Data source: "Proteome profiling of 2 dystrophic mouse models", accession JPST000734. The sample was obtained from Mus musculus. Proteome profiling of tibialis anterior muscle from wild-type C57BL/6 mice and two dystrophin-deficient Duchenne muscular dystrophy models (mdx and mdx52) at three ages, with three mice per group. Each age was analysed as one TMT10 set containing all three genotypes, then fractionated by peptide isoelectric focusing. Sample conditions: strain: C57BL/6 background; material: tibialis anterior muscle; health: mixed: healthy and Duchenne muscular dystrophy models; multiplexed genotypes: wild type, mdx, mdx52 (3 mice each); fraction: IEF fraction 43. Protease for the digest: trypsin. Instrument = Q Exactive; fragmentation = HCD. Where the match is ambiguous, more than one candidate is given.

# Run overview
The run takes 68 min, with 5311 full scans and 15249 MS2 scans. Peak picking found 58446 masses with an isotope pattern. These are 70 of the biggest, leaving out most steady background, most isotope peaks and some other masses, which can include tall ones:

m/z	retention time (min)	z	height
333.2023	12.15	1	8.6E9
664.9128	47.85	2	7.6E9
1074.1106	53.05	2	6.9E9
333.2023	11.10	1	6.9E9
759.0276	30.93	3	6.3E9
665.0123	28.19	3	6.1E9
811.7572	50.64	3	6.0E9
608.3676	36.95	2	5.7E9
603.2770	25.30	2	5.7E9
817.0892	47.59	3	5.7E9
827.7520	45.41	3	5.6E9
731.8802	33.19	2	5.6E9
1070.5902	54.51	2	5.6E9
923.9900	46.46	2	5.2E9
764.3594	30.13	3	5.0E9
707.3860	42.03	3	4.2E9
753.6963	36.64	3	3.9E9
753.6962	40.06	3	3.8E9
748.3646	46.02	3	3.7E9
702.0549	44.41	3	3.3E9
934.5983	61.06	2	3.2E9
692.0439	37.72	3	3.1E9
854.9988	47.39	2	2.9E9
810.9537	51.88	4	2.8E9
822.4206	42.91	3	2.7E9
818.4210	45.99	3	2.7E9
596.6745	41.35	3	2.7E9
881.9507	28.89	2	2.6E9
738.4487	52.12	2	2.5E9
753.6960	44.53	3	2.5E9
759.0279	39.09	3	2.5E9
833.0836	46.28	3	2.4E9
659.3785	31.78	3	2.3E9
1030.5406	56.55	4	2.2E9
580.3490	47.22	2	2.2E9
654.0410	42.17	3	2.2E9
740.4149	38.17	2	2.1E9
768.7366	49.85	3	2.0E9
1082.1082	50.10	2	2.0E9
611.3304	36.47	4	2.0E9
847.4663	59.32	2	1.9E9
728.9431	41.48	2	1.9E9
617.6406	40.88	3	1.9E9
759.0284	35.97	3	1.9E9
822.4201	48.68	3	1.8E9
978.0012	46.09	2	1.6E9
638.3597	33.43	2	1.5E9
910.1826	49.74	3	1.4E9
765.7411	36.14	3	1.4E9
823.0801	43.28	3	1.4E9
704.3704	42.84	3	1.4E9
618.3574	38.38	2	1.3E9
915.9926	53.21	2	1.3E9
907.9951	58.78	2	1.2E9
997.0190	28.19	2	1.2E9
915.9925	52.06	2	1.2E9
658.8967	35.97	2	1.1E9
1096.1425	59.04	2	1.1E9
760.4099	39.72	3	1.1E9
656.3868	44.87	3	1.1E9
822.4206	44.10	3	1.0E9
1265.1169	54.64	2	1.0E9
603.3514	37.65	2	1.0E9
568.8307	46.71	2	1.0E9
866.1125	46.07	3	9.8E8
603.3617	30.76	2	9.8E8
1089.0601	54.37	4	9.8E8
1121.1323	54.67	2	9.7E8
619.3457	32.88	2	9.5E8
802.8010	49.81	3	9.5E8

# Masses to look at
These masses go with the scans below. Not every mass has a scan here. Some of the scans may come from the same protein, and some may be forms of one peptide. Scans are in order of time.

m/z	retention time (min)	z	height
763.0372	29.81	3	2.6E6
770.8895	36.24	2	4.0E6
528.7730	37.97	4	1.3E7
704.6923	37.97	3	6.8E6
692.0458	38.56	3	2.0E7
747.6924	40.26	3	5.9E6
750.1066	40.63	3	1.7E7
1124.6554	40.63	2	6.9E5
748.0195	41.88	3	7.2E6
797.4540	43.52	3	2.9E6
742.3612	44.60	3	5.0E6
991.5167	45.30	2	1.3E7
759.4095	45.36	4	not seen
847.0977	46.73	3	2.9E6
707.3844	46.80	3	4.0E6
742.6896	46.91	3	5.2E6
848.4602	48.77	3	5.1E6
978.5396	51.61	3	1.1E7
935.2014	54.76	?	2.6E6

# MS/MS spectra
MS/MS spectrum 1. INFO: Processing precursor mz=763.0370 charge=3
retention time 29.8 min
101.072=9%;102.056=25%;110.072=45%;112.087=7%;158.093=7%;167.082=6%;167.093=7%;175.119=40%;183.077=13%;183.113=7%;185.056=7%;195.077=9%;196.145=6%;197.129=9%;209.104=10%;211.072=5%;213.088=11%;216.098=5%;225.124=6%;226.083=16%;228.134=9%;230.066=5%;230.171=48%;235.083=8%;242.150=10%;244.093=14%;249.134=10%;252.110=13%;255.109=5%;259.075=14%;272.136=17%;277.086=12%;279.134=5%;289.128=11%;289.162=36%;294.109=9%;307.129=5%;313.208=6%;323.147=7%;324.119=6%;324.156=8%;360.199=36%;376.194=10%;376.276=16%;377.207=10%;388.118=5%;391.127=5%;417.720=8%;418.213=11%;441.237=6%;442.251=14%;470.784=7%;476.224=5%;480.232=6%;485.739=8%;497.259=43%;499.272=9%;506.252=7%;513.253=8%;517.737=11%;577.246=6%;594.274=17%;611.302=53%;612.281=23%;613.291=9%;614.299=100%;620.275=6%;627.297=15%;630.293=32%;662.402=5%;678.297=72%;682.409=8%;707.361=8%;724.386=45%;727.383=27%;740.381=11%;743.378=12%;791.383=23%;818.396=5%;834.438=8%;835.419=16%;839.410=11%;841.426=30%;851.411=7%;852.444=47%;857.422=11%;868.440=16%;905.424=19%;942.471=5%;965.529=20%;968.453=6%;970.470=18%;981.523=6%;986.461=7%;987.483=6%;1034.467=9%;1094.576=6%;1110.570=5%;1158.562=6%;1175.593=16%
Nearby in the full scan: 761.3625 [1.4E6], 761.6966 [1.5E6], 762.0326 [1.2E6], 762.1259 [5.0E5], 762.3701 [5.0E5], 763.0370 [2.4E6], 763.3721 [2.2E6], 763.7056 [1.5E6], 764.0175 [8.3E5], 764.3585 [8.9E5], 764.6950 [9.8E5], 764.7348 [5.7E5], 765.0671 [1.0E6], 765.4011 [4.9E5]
Proposed peptide: unidentified

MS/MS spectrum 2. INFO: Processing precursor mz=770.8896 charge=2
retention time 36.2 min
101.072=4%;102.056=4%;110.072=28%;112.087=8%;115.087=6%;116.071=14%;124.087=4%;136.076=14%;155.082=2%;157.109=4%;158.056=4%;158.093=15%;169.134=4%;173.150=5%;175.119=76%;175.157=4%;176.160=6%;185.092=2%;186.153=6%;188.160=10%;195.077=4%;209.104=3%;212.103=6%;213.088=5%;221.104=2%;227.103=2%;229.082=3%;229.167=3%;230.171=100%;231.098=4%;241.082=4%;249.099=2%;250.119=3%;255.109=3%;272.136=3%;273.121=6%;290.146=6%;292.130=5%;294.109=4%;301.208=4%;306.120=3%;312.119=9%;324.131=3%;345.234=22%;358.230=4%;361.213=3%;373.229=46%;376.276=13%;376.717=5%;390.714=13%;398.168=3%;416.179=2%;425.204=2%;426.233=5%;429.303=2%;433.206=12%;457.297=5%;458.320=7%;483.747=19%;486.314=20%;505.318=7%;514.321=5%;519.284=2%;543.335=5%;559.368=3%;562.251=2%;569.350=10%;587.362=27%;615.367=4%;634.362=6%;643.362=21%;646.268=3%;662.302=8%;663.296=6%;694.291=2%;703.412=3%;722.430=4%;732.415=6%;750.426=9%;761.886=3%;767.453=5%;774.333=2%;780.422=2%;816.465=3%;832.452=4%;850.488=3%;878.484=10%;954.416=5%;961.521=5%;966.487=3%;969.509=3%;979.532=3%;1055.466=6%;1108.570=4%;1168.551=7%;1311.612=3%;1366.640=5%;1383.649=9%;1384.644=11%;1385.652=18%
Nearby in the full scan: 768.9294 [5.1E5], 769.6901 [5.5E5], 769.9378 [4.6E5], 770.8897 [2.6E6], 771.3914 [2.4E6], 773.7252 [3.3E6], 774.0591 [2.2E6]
Proposed peptide: [TMT6plex]-E[Methyl]LTYQTEE[Methyl]DR
How sure: 0.90
Source protein: Myosin-4 (Myh4, Q5SX39) (or a close relative)
Peak labels: cleaved tag = 230.17, y1 = 175.12, b1 = 373.23, b3 = 587.36, a1 = 345.23, b2 = 486.31, y1-NH3 = 158.09, imm(Y) = 136.08, y3 = 433.21, b5 = 878.48, b3-H2O = 569.35, b4 = 750.43, imm(R-NH3) = 112.09, a2 = 458.32, y9 = 1168.55, y8 = 1055.47, y2-NH3 = 273.12, b4-H2O = 732.42, y5 = 663.30, y2 = 290.15, y7 = 954.42, internal TE-H2O = 213.09, b6-H2O = 961.52, internal YQ = 292.13, imm(E) = 102.06, a4 = 722.43, internal TE = 231.10, b7 = 1108.57, imm(Q) = 101.07, y1-H2O = 157.11, a5 = 850.49, p-H2O^2 = 761.89, y2-H2O = 272.14, b6 = 979.53, a3 = 559.37, y5-NH3 = 646.27, y4 = 562.25, y3-NH3 = 416.18, y6-NH3 = 774.33

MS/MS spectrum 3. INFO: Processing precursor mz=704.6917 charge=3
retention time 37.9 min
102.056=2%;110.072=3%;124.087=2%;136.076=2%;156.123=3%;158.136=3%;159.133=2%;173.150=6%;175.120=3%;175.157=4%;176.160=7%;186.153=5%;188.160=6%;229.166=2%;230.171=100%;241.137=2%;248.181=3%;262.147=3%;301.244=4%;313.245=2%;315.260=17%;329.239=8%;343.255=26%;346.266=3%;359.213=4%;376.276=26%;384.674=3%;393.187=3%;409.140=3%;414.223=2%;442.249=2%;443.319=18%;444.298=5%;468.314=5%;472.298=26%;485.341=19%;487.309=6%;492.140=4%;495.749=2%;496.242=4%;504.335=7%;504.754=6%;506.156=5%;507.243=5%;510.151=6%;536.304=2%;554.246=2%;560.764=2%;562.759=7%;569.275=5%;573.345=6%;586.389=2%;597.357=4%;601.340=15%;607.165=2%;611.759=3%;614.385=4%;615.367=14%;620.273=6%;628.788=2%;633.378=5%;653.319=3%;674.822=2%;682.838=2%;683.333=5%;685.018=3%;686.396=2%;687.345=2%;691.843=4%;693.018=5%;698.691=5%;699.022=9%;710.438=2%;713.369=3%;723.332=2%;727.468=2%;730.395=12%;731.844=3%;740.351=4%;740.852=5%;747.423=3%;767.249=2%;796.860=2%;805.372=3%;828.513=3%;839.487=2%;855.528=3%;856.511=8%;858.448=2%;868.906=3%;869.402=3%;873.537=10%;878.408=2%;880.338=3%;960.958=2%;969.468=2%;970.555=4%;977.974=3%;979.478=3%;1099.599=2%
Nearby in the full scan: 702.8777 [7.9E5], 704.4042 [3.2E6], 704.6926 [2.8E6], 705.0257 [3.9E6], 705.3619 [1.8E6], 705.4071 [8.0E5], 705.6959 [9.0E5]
Proposed peptide: [TMT6plex]-VRELENEVENEQK[TMT6plex] with a calcium ion in place of two protons (+37.947 Da) (unlocalised)
How sure: 0.90
Source protein: Myosin-4 (Myh4, Q5SX39)
Peak labels: cleaved tag = 230.17, y1 = 376.28, b2 = 485.34, y3-H2O = 615.37, y4-NH3 = 730.40, p-NH3^3 = 699.02, b1 = 329.24, b5 = 856.51, y2 = 504.34, y7-H2O^2 = 562.76, y8-NH3^2 = 620.27, internal ENE[Cation:Ca]V = 510.15, y2-NH3 = 487.31, y10-H2O^2 = 740.85, b9^2 = 683.33, b2-NH3 = 468.31, b7^2 = 569.28, p-H2O^3 = 698.69, y3 = 633.38, a1 = 301.24, b6 = 970.56, b3 = 614.39, b3-NH3 = 597.36, b10^2 = 740.35, b10-NH3^2 = 731.84, b12^2 13C = 869.40, y11-H2O^2 = 805.37, y4 = 747.42, a5 = 828.51, b12^2 = 868.91, y8^2 = 628.79, b4 = 727.47, b5-NH3 = 839.49, b7-NH3^2 = 560.76, b9-NH3^2 = 674.82, b4-NH3 = 710.44, imm(E) = 102.06, a3 = 586.39, y5-H2O = 858.45

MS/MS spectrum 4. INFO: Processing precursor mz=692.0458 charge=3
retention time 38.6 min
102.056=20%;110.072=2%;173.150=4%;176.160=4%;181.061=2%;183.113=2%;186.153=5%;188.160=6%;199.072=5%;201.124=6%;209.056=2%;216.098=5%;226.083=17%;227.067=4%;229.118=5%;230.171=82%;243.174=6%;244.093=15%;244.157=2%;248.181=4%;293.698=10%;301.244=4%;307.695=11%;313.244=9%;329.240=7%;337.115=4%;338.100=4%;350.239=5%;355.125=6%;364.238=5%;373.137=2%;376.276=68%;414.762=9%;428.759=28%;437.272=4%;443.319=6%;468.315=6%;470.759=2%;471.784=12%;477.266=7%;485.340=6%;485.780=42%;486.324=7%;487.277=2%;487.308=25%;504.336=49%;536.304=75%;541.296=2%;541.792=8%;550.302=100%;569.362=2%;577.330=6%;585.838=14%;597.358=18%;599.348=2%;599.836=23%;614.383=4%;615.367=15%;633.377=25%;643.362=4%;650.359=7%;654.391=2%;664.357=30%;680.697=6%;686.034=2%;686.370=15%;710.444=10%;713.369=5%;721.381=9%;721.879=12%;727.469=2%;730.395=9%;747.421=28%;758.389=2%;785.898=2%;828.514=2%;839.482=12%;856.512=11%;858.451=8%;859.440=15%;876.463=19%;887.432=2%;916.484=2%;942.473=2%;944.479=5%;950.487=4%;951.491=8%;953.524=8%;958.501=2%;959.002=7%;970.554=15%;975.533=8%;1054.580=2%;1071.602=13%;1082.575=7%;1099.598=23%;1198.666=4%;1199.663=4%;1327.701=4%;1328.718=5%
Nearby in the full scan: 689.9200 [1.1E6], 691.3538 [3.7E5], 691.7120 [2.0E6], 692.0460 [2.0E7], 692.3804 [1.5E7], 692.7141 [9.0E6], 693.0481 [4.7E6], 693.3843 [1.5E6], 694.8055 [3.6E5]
Compared with scan 3, this peptide measures about 37.94 Da lighter. The peaks in common include that scan's b3, b4, b5, b6, y1, y2, y3 and y4. Shifted by that mass, divided by the ion's charge: scan 3's b7^2 to 550.30, b9^2 to 664.36, b10^2 to 721.38.
Proposed peptide: [TMT6plex]-VRELENEVENEQK[TMT6plex]
How sure: 0.99
Source protein: Myosin-4 (Myh4, Q5SX39)
Peak labels: b7^2 = 550.30, cleaved tag = 230.17, y1 = 376.28, y2 = 504.34, b6^2 = 485.78, b9^2 = 664.36, y4 = 747.42, b5^2 = 428.76, y3 = 633.38, y2-NH3 = 487.31, b8^2 = 599.84, b7 = 1099.60, imm(E) = 102.06, y5 = 876.46, b3-NH3 = 597.36, internal EN-H2O = 226.08, p-NH3^3 = 686.37, y3-H2O = 615.37, b6 = 970.55, internal EN = 244.09, y5-NH3 = 859.44, a7 = 1071.60, b5-NH3 = 839.48, b10^2 13C = 721.88, b5 = 856.51, b3^2 = 307.70, b4-NH3 = 710.44, b10^2 = 721.38, y4-NH3 = 730.40, y6 = 975.53, b7-NH3^2 = 541.79, y5-H2O = 858.45, b6-NH3 = 953.52, b7-NH3 = 1082.58, b1 = 329.24, b6-NH3^2 = 477.27, y2-H2O = 486.32, b2^2 = 243.17, b2-NH3 = 468.32, internal ENE-H2O = 355.13, b2 = 485.34, internal EV-CO = 201.12, internal EN-CO = 216.10, b4^2 = 364.24, internal EV = 229.12, b9 = 1327.70, b8 13C = 1199.66, b8 = 1198.67, b3 = 614.38, a1 = 301.24, b11^2 = 785.90, a5 = 828.51, y6-NH3 = 958.50, b7-H2O^2 = 541.30, y2-NH3^2 = 244.16, internal ENE = 373.14, b4 = 727.47

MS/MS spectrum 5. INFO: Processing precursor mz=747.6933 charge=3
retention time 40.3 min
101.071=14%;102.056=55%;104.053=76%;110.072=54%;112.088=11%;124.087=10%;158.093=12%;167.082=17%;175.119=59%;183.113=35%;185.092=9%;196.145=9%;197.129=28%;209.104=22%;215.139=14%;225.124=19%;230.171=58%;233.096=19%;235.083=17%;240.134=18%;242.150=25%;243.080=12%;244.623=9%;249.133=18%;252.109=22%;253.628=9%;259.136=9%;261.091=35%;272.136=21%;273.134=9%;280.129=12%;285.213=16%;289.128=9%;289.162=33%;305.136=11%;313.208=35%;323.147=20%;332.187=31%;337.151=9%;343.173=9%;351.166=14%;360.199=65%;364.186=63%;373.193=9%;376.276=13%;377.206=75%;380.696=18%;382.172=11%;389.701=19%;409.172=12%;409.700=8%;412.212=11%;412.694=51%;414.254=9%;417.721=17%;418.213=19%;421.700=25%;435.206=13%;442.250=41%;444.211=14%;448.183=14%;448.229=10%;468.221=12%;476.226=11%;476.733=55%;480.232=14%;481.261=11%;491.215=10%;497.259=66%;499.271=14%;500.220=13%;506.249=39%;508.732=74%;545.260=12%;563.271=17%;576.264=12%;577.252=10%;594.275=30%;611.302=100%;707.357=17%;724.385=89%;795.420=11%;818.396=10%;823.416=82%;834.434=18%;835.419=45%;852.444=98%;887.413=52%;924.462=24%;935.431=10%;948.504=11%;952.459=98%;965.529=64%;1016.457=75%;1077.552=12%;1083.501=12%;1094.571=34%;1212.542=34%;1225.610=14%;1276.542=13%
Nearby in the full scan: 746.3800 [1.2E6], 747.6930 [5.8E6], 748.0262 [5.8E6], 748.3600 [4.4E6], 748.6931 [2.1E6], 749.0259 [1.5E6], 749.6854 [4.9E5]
Proposed peptide: [TMT6plex]-M[Oxidation]EGD[Dehydrated]LNEMEIQLNHANR
How sure: 0.80
Alternative assignments: anything else 0.20
Source protein: Myosin-4 (Myh4, Q5SX39) (or a close relative), if the peptide is right
Peak labels: y5 = 611.30, b7-CH4SO = 952.46, y7 = 852.44, y6 = 724.39, b6-CH4SO = 823.42, imm(M) = 104.05, b7 = 1016.46, b1 = 377.21, y4 = 497.26, y3 = 360.20, y8 = 965.53, y1 = 175.12, cleaved tag = 230.17, imm(E) = 102.06, imm(H) = 110.07, b6 = 887.41, y7-NH3 = 835.42, b2-CH4SO = 442.25, b2 = 506.25, internal EM = 261.09, y9 = 1094.57, b9-CH4SO = 1212.54, y2 = 289.16, y5-NH3 = 594.28, internal IQ = 242.15, internal HA = 209.10, internal NH = 252.11, y2-NH3 = 272.14, internal NHA = 323.15, internal EM-CO = 233.10, y7-NH3^2 = 418.21, y4^2 = 249.13, y6-NH3 = 707.36, b3 = 563.27, y4-NH3 = 480.23, b3-CH4SO = 499.27, imm(Q) = 101.07, y10 = 1225.61, b9 = 1276.54, y1-NH3 = 158.09, y9-NH3 = 1077.55, b8-CH4SO = 1083.50, internal EM-H2O = 243.08, b3-H2O = 545.26, internal GD[Dehydrated]LN = 382.17, y8-NH3 = 948.50, imm(R-NH3) = 112.09, y3-NH3 = 343.17

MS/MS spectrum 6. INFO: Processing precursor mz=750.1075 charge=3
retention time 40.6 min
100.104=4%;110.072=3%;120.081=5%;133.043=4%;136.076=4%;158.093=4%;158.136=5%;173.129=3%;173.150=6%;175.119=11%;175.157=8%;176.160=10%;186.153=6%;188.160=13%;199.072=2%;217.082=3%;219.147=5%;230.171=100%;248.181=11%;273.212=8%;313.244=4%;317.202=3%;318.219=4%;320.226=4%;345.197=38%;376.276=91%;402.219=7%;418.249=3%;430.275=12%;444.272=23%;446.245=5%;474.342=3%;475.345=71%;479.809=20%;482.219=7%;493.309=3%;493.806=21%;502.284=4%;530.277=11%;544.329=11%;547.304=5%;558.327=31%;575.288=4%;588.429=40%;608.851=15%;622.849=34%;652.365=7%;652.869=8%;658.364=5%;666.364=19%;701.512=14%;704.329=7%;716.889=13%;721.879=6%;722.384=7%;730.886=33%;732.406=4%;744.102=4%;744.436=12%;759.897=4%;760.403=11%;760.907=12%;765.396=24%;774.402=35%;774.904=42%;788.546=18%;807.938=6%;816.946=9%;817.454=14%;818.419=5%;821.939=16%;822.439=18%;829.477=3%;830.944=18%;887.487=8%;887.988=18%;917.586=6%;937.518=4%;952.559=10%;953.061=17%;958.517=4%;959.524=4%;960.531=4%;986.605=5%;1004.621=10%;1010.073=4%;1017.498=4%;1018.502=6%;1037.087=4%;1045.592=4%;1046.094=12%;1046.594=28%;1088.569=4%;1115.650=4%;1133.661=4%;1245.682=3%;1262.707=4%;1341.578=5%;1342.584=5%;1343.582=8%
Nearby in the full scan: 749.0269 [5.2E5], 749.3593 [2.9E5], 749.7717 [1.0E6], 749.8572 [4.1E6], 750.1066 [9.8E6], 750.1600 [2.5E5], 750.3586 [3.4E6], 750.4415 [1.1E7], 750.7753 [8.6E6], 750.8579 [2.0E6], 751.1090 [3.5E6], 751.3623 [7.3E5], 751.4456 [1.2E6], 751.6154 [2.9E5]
Proposed peptide: [TMT6plex]-DGQK[TMT6plex]VEESESLIVK[TMT6plex]
How sure: 0.99
Source protein: Obscurin-like protein 1 (Obsl1, D3YYU8)
Peak labels: cleaved tag = 230.17, y1 = 376.28, y2 = 475.35, b10^2 13C = 774.90, y3 = 588.43, b1 = 345.20, b10^2 = 774.40, b7^2 = 622.85, b9^2 = 730.89, b6^2 = 558.33, b10-H2O^2 = 765.40, b4^2 = 444.27, b5^2 = 493.81, b8^2 = 666.36, b11-H2O^2 13C = 822.44, b11^2 = 830.94, y5 = 788.55, y13^2 13C = 953.06, b11-H2O^2 = 821.94, y4 = 701.51, p-NH3^3 = 744.44, b3 = 530.28, y13^2 = 952.56, y7 = 1004.62, b12^2 = 887.49, b2 = 402.22, b9-H2O^2 13C = 722.38, b9-H2O^2 = 721.88, y6 = 917.59, b5 = 986.61, y9 = 1262.71, b6 = 1115.65, y8 = 1133.66, a3 = 502.28, p-H2O^3 = 744.10, internal ES = 217.08, a1 = 317.20, y9-NH3 = 1245.68, internal ES-H2O = 199.07

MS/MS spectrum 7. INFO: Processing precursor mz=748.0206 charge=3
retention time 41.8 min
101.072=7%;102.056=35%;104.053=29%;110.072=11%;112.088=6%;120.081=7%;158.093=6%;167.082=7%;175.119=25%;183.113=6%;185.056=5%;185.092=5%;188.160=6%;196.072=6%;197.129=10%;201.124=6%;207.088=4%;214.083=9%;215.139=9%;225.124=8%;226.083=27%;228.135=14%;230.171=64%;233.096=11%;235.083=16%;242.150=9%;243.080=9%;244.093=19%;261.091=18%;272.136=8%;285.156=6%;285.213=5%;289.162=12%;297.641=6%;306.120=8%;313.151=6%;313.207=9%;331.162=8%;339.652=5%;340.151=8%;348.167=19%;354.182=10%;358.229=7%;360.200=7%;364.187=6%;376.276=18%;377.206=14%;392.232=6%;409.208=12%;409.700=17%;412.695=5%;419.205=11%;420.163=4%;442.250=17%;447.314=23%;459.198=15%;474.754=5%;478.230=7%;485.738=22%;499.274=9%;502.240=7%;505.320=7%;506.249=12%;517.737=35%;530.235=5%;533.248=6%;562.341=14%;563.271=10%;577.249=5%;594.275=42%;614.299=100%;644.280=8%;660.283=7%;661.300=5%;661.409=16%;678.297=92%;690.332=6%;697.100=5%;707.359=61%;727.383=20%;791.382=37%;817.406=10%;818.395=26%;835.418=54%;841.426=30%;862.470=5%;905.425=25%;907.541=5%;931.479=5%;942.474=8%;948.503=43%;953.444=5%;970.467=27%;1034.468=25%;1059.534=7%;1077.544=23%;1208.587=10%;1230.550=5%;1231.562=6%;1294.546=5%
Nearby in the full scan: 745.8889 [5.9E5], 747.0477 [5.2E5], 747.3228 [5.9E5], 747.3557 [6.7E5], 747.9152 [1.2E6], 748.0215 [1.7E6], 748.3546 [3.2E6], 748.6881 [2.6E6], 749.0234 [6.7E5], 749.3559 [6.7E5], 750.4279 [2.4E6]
Proposed peptide: [TMT6plex]-M[Oxidation]EGDLNEMEIQLN[Ammonia-loss]HANR
How sure: 0.75
Alternative assignments: anything else 0.25
Source protein: Myosin-4 (Myh4, Q5SX39) (or a close relative), if the peptide is right
Peak labels: b4-CH4SO = 614.30, b4 = 678.30, cleaved tag = 230.17, y6 = 707.36, y7 = 835.42, y8 = 948.50, y5 = 594.28, b5 = 791.38, imm(E) = 102.06, b6-CH4SO = 841.43, imm(M) = 104.05, internal NE-H2O = 226.08, b7-CH4SO = 970.47, y7-NH3 = 818.40, y1 = 175.12, b6 = 905.43, b7 = 1034.47, y9 = 1077.54, b5-CH4SO = 727.38, internal NE = 244.09, internal LN[Ammonia-loss]H = 348.17, internal EM = 261.09, y7-NH3^2 = 409.70, b2-CH4SO = 442.25, internal N[Ammonia-loss]H = 235.08, b1 = 377.21, internal LN = 228.14, y2 = 289.16, b2 = 506.25, imm(H) = 110.07, internal LN[Ammonia-loss]HA = 419.21, internal EM-CO = 233.10, b3 = 563.27, y6^2 = 354.18, y10 = 1208.59, internal EM-H2O = 243.08, internal IQ = 242.15, b3-CH4SO = 499.27, internal N[Ammonia-loss]HA = 306.12, y2-NH3 = 272.14, y9-H2O = 1059.53, y3 = 360.20, imm(Q) = 101.07, b4-H2O = 660.28, y1-NH3 = 158.09, imm(R-NH3) = 112.09, y6-NH3 = 690.33, y5^2 = 297.64, b9-CH4SO 13C = 1231.56, y5-NH3 = 577.25, y8-NH3 = 931.48, b9-CH4SO = 1230.55, y8^2 = 474.75, b9 = 1294.55, internal N[Ammonia-loss]H-CO = 207.09, internal N[Ammonia-loss]HAN = 420.16

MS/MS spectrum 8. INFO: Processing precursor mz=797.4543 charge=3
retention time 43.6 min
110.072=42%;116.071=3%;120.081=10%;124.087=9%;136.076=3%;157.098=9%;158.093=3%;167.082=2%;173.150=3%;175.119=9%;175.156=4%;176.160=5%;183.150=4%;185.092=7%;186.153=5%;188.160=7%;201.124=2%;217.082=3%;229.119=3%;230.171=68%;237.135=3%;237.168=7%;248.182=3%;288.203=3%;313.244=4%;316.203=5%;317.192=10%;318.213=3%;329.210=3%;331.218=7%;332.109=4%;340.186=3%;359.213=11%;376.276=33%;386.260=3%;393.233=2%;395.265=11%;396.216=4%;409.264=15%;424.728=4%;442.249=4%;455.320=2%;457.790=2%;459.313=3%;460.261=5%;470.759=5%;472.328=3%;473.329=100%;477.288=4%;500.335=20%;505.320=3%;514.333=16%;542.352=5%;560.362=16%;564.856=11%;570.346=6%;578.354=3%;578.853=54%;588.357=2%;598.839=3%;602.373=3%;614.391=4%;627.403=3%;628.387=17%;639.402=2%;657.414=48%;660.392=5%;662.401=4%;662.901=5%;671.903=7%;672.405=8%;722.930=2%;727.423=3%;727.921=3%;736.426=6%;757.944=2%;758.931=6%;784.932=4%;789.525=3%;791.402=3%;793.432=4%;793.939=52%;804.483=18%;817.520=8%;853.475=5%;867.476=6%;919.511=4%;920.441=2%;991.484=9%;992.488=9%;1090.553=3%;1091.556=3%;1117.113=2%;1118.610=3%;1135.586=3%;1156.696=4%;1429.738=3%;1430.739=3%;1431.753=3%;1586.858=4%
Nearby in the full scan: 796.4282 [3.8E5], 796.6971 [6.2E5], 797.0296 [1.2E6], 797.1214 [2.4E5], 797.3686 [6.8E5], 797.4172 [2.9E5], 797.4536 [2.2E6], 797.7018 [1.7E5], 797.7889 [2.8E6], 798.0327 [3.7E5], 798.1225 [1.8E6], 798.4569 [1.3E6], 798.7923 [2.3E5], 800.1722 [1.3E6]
Proposed peptide: [TMT6plex]-ETK[TMT6plex]PIEVSEDFPSPK[TMT6plex]
How sure: 0.99
Source protein: Protein C-mannosyl-transferase DPY19L3 (Dpy19l3, Q71B07)
Peak labels: y2 = 473.33, cleaved tag = 230.17, b6^2 = 578.85, b10^2 = 793.94, y4 = 657.41, y1 = 376.28, y5 = 804.48, b7^2 = 628.39, y3 = 560.36, b5^2 = 514.33, b3^2 = 409.26, b1 = 359.21, imm(F) = 120.08, internal PS-CO = 157.10, b3 = 817.52, b8^2 13C = 672.41, b8^2 = 671.90, a1 = 331.22, internal PS = 185.09, y2^2 = 237.17, b9^2 = 736.43, b11^2 = 867.48, b2 = 460.26, b8-H2O^2 = 662.90, y3-H2O = 542.35, b6 = 1156.70, b10-H2O^2 = 784.93, b2-H2O = 442.25, b10 = 1586.86, internal SED = 332.11, y6 = 919.51, internal PIE = 340.19, internal TK[TMT6plex] = 459.31, b9-H2O^2 13C = 727.92, internal EV = 229.12, b9-H2O^2 = 727.42, internal SE = 217.08, y8 = 1135.59, a3 = 789.53, y4^2 = 329.21, b4^2 = 457.79, y4-H2O = 639.40, y2-H2O = 455.32, internal EV-CO = 201.12, internal PS-H2O = 167.08

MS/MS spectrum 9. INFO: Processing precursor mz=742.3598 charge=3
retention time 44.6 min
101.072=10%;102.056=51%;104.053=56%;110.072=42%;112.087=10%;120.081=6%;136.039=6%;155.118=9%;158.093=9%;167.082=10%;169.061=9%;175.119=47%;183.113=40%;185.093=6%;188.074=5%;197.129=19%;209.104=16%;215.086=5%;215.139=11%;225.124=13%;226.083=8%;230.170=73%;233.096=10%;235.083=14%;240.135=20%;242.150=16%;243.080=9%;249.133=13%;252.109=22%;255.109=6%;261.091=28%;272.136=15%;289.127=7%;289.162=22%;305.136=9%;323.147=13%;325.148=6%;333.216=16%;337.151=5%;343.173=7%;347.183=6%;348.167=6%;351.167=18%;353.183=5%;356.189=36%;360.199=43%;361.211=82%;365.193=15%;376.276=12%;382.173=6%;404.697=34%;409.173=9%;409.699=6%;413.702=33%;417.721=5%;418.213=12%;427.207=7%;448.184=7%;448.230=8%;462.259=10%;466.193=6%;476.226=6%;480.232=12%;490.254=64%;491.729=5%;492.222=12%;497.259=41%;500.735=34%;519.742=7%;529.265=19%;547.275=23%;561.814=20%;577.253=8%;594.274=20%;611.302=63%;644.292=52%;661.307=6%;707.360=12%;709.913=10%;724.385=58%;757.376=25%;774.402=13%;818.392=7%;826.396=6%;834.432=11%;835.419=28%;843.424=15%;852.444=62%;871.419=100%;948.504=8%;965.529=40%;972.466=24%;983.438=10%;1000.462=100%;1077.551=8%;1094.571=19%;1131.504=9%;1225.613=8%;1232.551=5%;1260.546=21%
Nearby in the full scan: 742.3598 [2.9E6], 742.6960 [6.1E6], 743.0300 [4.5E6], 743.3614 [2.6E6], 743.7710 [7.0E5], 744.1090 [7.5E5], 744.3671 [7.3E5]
Proposed peptide: [TMT6plex]-MEGD[Dehydrated]LNEMEIQLNHANR
How sure: 0.90
Source protein: Myosin-4 (Myh4, Q5SX39) (or a close relative)
Peak labels: b7 = 1000.46, b6 = 871.42, b1 = 361.21, cleaved tag = 230.17, b2 = 490.25, y5 = 611.30, y7 = 852.44, y6 = 724.39, imm(M) = 104.05, b4 = 644.29, imm(E) = 102.06, y1 = 175.12, y3 = 360.20, imm(H) = 110.07, y4 = 497.26, y8 = 965.53, y7-NH3 = 835.42, internal EM = 261.09, b5 = 757.38, a7 = 972.47, b3 = 547.28, y2 = 289.16, internal NH = 252.11, b9 = 1260.55, y5-NH3 = 594.27, y9 = 1094.57, b3-H2O = 529.27, internal IQ = 242.15, internal HA = 209.10, a1 = 333.22, a6 = 843.42, y2-NH3 = 272.14, internal LNH = 365.19, internal NHA = 323.15, y4^2 = 249.13, y7-NH3^2 = 418.21, y4-NH3 = 480.23, y6-NH3 = 707.36, internal EM-CO = 233.10, a2 = 462.26, imm(R-NH3) = 112.09, b7-NH3 = 983.44, imm(Q) = 101.07, internal EM-H2O = 243.08, b8 = 1131.50, y1-NH3 = 158.09, y10 = 1225.61, y9-NH3 = 1077.55, y8-NH3 = 948.50, y3-NH3 = 343.17, internal GD[Dehydrated]LN = 382.17, a9 = 1232.55

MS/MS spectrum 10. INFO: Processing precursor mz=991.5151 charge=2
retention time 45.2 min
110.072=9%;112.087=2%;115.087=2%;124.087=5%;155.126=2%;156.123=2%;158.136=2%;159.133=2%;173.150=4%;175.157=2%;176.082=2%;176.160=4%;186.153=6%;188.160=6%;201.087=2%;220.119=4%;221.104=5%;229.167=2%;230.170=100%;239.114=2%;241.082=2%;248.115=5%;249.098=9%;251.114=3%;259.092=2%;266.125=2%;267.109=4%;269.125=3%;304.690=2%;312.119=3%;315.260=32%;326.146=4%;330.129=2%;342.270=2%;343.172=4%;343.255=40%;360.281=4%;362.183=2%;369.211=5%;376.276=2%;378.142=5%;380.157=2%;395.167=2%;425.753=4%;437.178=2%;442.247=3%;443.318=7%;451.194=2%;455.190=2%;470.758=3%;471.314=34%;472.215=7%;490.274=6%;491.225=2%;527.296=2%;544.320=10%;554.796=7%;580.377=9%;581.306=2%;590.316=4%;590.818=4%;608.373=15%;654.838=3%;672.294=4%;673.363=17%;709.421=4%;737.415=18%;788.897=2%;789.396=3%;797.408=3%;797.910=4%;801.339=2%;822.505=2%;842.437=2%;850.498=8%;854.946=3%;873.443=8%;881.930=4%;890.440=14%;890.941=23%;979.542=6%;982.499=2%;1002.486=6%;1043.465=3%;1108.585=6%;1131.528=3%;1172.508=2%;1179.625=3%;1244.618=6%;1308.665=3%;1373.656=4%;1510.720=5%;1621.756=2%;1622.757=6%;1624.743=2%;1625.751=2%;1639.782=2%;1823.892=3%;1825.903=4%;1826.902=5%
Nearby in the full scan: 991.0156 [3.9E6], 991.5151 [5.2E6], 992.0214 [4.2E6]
Proposed peptide: [TMT6plex]-IQHELEEAEERADIA
How sure: 0.45
Alternative assignments: [TMT6plex]-LQHELEEAEERADIA 0.45
The I/L forms fit the peaks equally well.
Source protein: Myosin-4 (Myh4, Q5SX39) (or a close relative)
Peak labels for the first candidate: cleaved tag = 230.17, b1 = 343.26, b2 = 471.31, a1 = 315.26, b13^2 13C = 890.94, b4 = 737.42, b3 = 608.37, b13^2 = 890.44, a3 = 580.38, imm(H) = 110.07, b5 = 850.50, b7^2 = 554.80, a2 = 443.32, internal ERAD = 472.22, b6 = 979.54, b7 = 1108.59, b8^2 13C = 590.82, b8^2 = 590.32, b13-NH3^2 = 881.93, a4 = 709.42, internal RAD = 343.17, b11^2 13C = 797.91, b9^2 = 654.84, b11-NH3^2 13C = 789.40, b9 = 1308.67, b8 = 1179.63, b11^2 = 797.41, internal EEA-H2O = 312.12, internal EEA = 330.13, y14-H2O = 1621.76, p-H2O^2 = 982.50, internal QHE = 395.17, y5-H2O = 527.30, imm(R-NH3) = 112.09, a5 = 822.51, b8-H2O^2 = 581.31, b11-NH3^2 = 788.90

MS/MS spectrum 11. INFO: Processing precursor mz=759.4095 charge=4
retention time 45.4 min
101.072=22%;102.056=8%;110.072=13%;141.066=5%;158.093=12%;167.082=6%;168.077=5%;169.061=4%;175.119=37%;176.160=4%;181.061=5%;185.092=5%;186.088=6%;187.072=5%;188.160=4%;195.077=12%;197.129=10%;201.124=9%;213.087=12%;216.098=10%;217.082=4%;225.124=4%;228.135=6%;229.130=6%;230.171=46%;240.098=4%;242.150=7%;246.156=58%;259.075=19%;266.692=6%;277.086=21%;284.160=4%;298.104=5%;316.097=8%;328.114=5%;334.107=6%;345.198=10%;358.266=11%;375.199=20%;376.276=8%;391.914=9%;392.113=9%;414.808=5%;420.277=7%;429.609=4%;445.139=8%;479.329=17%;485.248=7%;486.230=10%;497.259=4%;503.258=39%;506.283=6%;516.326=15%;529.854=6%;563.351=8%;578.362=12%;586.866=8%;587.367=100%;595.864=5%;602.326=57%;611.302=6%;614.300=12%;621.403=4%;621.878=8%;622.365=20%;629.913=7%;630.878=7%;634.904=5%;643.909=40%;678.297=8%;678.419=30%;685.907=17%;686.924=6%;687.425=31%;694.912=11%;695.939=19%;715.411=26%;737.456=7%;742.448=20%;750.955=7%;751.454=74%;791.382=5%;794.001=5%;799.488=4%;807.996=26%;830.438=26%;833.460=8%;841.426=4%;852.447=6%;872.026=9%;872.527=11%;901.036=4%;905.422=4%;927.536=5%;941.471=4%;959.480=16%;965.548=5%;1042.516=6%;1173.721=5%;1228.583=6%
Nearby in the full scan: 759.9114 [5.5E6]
Proposed peptide: [TMT6plex]-KK[TMT6plex]LETDISQIQGEM[Oxidation]EDIVQEAR
How sure: 0.95
Source protein: Myosin-4 (Myh4, Q5SX39) (or a close relative)
Peak labels: b6^2 = 587.37, b9^2 = 751.45, y2 = 246.16, y5 = 602.33, cleaved tag = 230.17, b7^2 = 643.91, y4 = 503.26, y1 = 175.12, b8^2 = 687.43, b8-H2O^2 = 678.42, y6 = 715.41, y7 = 830.44, b10^2 = 808.00, imm(Q) = 101.07, internal EM[Oxidation] = 277.09, y3 = 375.20, b9-H2O^2 = 742.45, internal EM[Oxidation]-H2O = 259.08, b4^2 = 479.33, y8 = 959.48, y1-NH3 = 158.09, b6-H2O^2 = 578.36, b11^2 13C = 872.53, b1 = 358.27, internal SQ = 216.10, y4-NH3 = 486.23, b6^3 = 391.91, internal M[Oxidation]ED = 392.11, internal IS = 201.12, b11^2 = 872.03, imm(E) = 102.06, internal GEM[Oxidation]-H2O = 316.10, internal QI = 242.15, y4-H2O = 485.25, internal GEM[Oxidation] = 334.11, y11-CH4SO = 1228.58, y9-CH4SO = 1042.52, y2-NH3 = 229.13, b5^2 = 529.85, internal QG = 186.09, internal VQ = 228.14, b7-H2O^2 = 634.90, internal GE = 187.07, b3^2 = 414.81, b6 = 1173.72, internal GE-H2O = 169.06, b10-NH3^2 = 799.49, b7^3 = 429.61, internal TD = 217.08, y8-H2O = 941.47

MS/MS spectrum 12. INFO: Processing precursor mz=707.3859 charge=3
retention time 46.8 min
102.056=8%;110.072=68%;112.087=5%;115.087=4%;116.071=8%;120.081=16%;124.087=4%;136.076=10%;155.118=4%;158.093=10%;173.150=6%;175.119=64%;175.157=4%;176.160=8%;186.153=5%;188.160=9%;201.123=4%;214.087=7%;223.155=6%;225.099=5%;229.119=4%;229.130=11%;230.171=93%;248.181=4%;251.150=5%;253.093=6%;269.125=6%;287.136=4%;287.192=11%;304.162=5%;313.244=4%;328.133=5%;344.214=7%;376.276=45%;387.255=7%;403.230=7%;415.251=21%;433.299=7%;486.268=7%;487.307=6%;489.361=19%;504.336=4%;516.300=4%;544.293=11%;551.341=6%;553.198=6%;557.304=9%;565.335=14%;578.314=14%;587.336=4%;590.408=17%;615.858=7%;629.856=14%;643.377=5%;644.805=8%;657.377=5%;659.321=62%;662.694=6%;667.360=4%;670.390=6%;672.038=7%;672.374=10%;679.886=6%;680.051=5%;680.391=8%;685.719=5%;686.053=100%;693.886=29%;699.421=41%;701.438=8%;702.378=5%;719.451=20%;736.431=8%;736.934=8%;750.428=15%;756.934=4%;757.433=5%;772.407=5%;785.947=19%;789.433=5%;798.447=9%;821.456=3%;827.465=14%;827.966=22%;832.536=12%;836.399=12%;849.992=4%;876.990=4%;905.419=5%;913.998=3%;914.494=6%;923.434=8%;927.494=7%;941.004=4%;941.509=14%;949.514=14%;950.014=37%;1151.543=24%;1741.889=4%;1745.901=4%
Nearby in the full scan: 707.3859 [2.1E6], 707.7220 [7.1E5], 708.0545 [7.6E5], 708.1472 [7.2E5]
Proposed peptide: no reliable match

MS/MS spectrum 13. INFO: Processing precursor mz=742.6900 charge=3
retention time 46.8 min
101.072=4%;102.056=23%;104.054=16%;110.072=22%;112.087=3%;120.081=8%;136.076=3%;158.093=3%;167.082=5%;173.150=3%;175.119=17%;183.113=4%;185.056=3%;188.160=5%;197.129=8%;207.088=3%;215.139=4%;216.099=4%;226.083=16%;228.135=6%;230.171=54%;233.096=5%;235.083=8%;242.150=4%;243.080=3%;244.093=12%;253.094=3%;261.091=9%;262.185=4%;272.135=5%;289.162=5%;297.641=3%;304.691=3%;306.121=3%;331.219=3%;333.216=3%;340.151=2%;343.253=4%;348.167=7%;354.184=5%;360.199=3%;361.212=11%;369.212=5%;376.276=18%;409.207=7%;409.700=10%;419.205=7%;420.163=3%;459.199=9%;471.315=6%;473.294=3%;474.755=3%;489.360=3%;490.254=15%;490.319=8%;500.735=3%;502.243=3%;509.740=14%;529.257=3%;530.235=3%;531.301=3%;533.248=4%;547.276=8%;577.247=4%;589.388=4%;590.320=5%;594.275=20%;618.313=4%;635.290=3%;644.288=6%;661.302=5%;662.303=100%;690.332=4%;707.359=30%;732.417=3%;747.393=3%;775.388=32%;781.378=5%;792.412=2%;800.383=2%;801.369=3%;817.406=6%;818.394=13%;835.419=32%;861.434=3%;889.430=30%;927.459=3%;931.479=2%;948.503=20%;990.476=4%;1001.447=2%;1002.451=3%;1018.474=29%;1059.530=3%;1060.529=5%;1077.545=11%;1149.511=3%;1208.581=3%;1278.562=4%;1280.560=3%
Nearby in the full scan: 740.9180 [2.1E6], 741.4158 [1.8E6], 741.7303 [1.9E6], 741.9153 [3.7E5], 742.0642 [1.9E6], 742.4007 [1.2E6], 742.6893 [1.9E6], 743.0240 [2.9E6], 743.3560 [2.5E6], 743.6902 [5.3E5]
Compared with scan 9, the neutral mass is about 0.99 Da heavier. Recurring here: scan 9's b1, b2, b3, y1, y2 and y3.
Proposed peptide: [TMT6plex]-MEGDLNEMEIQLN[Ammonia-loss]HANR
How sure: 0.70
Alternative assignments: anything else 0.30
Source protein: Myosin-4 (Myh4, Q5SX39) (or a close relative), if the peptide is right
Peak labels: b4 = 662.30, cleaved tag = 230.17, b5 = 775.39, y7 = 835.42, y6 = 707.36, b6 = 889.43, b7 = 1018.47, imm(E) = 102.06, imm(H) = 110.07, y5 = 594.28, y8 = 948.50, y1 = 175.12, imm(M) = 104.05, internal NE-H2O = 226.08, b2 = 490.25, y7-NH3 = 818.39, internal NE = 244.09, b1 = 361.21, y9 = 1077.55, y7-NH3^2 = 409.70, internal EM = 261.09, internal N[Ammonia-loss]H = 235.08, b3 = 547.28, internal LN[Ammonia-loss]H = 348.17, internal LN[Ammonia-loss]HA = 419.21, b4-H2O = 644.29, internal LN = 228.14, y6^2 = 354.18, y2 = 289.16, internal EM-CO = 233.10, y2-NH3 = 272.14, imm(Q) = 101.07, internal NE-CO = 216.10, y5-NH3 = 577.25, y6-NH3 = 690.33, internal IQ = 242.15, a7 = 990.48, b9 = 1278.56, a5 = 747.39, y10 = 1208.58, y5^2 = 297.64, internal EM-H2O = 243.08, b8 = 1149.51, y1-NH3 = 158.09, a6 = 861.43, internal N[Ammonia-loss]HA = 306.12, internal N[Ammonia-loss]H-CO = 207.09, b7-NH3 13C = 1002.45, internal N[Ammonia-loss]HAN = 420.16, a1 = 333.22, y8^2 = 474.76, y3 = 360.20, imm(R-NH3) = 112.09, y9-H2O = 1059.53, b7-NH3 = 1001.45, y8-NH3 = 931.48

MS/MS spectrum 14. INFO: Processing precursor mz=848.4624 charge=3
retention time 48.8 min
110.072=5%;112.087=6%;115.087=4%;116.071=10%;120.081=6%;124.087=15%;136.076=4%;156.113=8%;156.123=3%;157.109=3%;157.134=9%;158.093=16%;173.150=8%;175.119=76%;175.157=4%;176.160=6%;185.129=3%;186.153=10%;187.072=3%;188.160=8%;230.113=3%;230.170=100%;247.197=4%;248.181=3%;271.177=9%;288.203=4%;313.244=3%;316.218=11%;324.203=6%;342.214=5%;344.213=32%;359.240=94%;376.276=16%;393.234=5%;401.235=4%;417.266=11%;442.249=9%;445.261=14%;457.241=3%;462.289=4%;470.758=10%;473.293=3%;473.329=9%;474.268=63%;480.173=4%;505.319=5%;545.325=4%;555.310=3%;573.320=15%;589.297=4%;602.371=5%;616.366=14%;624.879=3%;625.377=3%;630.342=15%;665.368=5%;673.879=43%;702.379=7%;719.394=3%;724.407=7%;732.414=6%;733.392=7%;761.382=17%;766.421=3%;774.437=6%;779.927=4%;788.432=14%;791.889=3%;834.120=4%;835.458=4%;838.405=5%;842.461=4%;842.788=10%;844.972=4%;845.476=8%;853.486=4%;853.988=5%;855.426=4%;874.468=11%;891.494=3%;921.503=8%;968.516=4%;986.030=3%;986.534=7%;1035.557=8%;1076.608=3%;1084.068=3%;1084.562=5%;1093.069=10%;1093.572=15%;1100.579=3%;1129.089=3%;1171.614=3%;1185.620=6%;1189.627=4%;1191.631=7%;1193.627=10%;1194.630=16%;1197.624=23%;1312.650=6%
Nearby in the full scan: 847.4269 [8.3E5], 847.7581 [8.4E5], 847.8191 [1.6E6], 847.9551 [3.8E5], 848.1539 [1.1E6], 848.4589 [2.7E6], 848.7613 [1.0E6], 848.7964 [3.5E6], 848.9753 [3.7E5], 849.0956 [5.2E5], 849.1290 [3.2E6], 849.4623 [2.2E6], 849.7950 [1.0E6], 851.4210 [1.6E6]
Proposed peptide: [TMT6plex]-NTQGMLK[TMT6plex]DTQLH[Oxidation]LDDALR
How sure: 0.99
Source protein: Myosin-4 (Myh4, Q5SX39)
Peak labels: cleaved tag = 230.17, y3 = 359.24, y1 = 175.12, y4 = 474.27, b8^2 = 673.88, b1 = 344.21, y10 = 1197.62, b5 = 761.38, y1-NH3 = 158.09, b4 = 630.34, b3 = 573.32, b15^2 13C = 1093.57, b10^2 = 788.43, b2 = 445.26, b7^2 = 616.37, a1 = 316.22, a2 = 417.27, b6 = 874.47, b15^2 = 1093.07, p-NH3^3 = 842.79, y2-NH3 = 271.18, internal AL-CO = 157.13, b12^2 = 921.50, b14^2 = 1035.56, a5 = 733.39, b9^2 = 724.41, y15^2 13C = 986.53, y6 = 702.38, y11 = 1312.65, imm(R-NH3) = 112.09, y7-NH3 = 838.41, b8-NH3^2 = 665.37, b15-NH3^2 = 1084.56, y3-NH3 = 342.21, imm(H) = 110.07, y12^2 = 835.46, y8 = 968.52, y2 = 288.20, y5 = 589.30, b11^2 = 844.97, a3 = 545.33, p-H2O^3 = 842.46, y7 = 855.43, internal TQ = 230.11, internal DA = 187.07, y4-NH3 = 457.24, y17^2 = 1100.58, y15^2 = 986.03, b15-H2O^2 = 1084.07, y1-H2O = 157.11, internal K[TMT6plex]D = 473.29, internal AL = 185.13, b3-H2O = 555.31

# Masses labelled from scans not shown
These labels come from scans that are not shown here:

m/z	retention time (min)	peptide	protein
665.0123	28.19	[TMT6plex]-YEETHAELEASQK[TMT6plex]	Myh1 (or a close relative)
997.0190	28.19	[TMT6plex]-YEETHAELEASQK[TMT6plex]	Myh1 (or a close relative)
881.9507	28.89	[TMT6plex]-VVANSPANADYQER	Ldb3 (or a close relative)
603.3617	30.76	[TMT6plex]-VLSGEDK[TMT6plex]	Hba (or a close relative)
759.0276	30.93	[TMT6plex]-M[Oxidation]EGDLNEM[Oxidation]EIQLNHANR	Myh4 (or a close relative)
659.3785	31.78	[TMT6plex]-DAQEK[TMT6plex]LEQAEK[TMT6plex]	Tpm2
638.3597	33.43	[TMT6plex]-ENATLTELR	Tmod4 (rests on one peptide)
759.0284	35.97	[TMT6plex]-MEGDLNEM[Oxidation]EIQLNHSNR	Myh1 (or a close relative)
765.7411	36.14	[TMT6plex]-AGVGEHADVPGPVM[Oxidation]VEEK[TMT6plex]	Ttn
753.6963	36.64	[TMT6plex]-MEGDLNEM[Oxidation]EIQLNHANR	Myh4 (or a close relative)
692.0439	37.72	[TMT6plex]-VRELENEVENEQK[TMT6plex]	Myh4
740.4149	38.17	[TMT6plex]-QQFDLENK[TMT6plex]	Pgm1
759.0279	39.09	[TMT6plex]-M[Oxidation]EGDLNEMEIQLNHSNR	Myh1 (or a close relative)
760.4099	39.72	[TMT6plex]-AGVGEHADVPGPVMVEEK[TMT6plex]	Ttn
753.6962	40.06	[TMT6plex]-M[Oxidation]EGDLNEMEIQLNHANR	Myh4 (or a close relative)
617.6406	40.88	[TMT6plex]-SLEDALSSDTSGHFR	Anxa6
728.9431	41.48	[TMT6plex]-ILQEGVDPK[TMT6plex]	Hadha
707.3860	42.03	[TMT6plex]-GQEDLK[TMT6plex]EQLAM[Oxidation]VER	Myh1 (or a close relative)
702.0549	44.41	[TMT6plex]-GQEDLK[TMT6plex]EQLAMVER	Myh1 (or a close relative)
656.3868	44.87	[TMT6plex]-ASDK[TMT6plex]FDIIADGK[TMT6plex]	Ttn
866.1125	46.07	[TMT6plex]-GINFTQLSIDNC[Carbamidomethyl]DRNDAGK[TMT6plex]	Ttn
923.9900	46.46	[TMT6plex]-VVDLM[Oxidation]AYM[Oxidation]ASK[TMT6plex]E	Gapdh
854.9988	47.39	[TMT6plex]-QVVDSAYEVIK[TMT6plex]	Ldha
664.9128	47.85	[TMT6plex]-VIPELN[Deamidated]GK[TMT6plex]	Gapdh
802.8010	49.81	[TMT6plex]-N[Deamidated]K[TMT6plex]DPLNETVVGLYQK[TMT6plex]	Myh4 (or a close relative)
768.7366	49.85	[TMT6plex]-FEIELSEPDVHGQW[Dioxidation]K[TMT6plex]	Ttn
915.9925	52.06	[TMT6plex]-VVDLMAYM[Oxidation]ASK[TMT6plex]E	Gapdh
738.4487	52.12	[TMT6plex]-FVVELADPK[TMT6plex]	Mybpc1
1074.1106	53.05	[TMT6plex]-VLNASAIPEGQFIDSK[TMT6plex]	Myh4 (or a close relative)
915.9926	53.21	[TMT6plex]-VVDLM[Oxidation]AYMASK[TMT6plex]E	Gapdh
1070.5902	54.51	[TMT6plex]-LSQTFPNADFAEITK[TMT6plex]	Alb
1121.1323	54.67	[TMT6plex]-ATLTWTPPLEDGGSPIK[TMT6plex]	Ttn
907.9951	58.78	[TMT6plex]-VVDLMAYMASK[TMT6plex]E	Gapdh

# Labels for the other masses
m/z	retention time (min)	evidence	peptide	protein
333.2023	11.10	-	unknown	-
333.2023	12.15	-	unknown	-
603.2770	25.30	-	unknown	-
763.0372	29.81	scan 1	unknown	-
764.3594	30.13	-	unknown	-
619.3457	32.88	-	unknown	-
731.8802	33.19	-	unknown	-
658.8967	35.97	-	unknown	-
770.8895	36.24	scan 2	[TMT6plex]-E[Methyl]LTYQTEE[Methyl]DR	Myh4 (or a close relative)
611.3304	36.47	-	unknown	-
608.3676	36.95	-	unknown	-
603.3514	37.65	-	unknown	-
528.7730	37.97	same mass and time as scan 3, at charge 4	[TMT6plex]-VRELENEVENEQK[TMT6plex], carrying a calcium ion in place of two protons (+37.947 Da) at an undetermined site	Myh4
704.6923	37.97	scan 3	[TMT6plex]-VRELENEVENEQK[TMT6plex] and a calcium ion in place of two protons (+37.947 Da), position not fixed by the fragments	Myh4
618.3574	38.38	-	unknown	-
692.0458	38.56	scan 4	[TMT6plex]-VRELENEVENEQK[TMT6plex]	Myh4
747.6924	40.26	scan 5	[TMT6plex]-M[Oxidation]EGD[Dehydrated]LNEMEIQLNHANR (uncertain)	Myh4 (or a close relative), if the peptide is right
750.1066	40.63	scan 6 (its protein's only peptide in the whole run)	[TMT6plex]-DGQK[TMT6plex]VEESESLIVK[TMT6plex]	Obsl1 (rests on one peptide)
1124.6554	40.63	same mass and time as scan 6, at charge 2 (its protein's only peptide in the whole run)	[TMT6plex]-DGQK[TMT6plex]VEESESLIVK[TMT6plex]	Obsl1 (rests on one peptide)
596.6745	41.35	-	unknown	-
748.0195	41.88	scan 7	[TMT6plex]-M[Oxidation]EGDLNEMEIQLN[Ammonia-loss]HANR (uncertain)	Myh4 (or a close relative), if the peptide is right
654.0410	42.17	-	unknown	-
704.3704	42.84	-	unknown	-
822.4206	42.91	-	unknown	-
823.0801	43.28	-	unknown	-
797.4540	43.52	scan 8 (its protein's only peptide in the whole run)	[TMT6plex]-ETK[TMT6plex]PIEVSEDFPSPK[TMT6plex]	Dpy19l3 (rests on one peptide)
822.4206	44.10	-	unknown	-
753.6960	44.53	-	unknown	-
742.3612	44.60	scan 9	[TMT6plex]-MEGD[Dehydrated]LNEMEIQLNHANR	Myh4 (or a close relative)
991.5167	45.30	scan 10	[TMT6plex]-IQHELEEAEERADIA (I or L uncertain)	Myh4 (or a close relative)
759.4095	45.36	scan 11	[TMT6plex]-KK[TMT6plex]LETDISQIQGEM[Oxidation]EDIVQEAR	Myh4 (or a close relative)
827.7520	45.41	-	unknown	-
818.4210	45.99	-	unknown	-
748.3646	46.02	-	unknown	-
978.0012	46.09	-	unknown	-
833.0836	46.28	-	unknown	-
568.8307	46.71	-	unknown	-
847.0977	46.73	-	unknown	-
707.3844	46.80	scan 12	unknown	-
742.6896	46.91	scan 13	[TMT6plex]-MEGDLNEMEIQLN[Ammonia-loss]HANR (uncertain)	Myh4 (or a close relative), if the peptide is right
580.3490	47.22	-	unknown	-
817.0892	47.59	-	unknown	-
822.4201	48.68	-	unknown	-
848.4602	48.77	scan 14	[TMT6plex]-NTQGMLK[TMT6plex]DTQLH[Oxidation]LDDALR	Myh4
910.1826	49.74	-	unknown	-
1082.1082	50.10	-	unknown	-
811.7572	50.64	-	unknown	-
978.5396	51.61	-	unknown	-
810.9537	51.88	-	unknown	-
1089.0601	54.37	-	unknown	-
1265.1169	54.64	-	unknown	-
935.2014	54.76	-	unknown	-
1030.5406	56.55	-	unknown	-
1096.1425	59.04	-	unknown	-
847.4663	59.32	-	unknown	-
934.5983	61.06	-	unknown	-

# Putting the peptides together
- Scans 2, 3, 4, 9, 10, 11 and 14: 6 peptides of Myosin-4 (Myh4, Q5SX39). These scans cover residues 1622-1638, 1649-1666, 1732-1753, 1823-1835, 1853-1862 and 1903-1917 of its 1939 residues. 4 of the peptides could also come from a close relative. Scans 5, 7 and 13 may belong here too.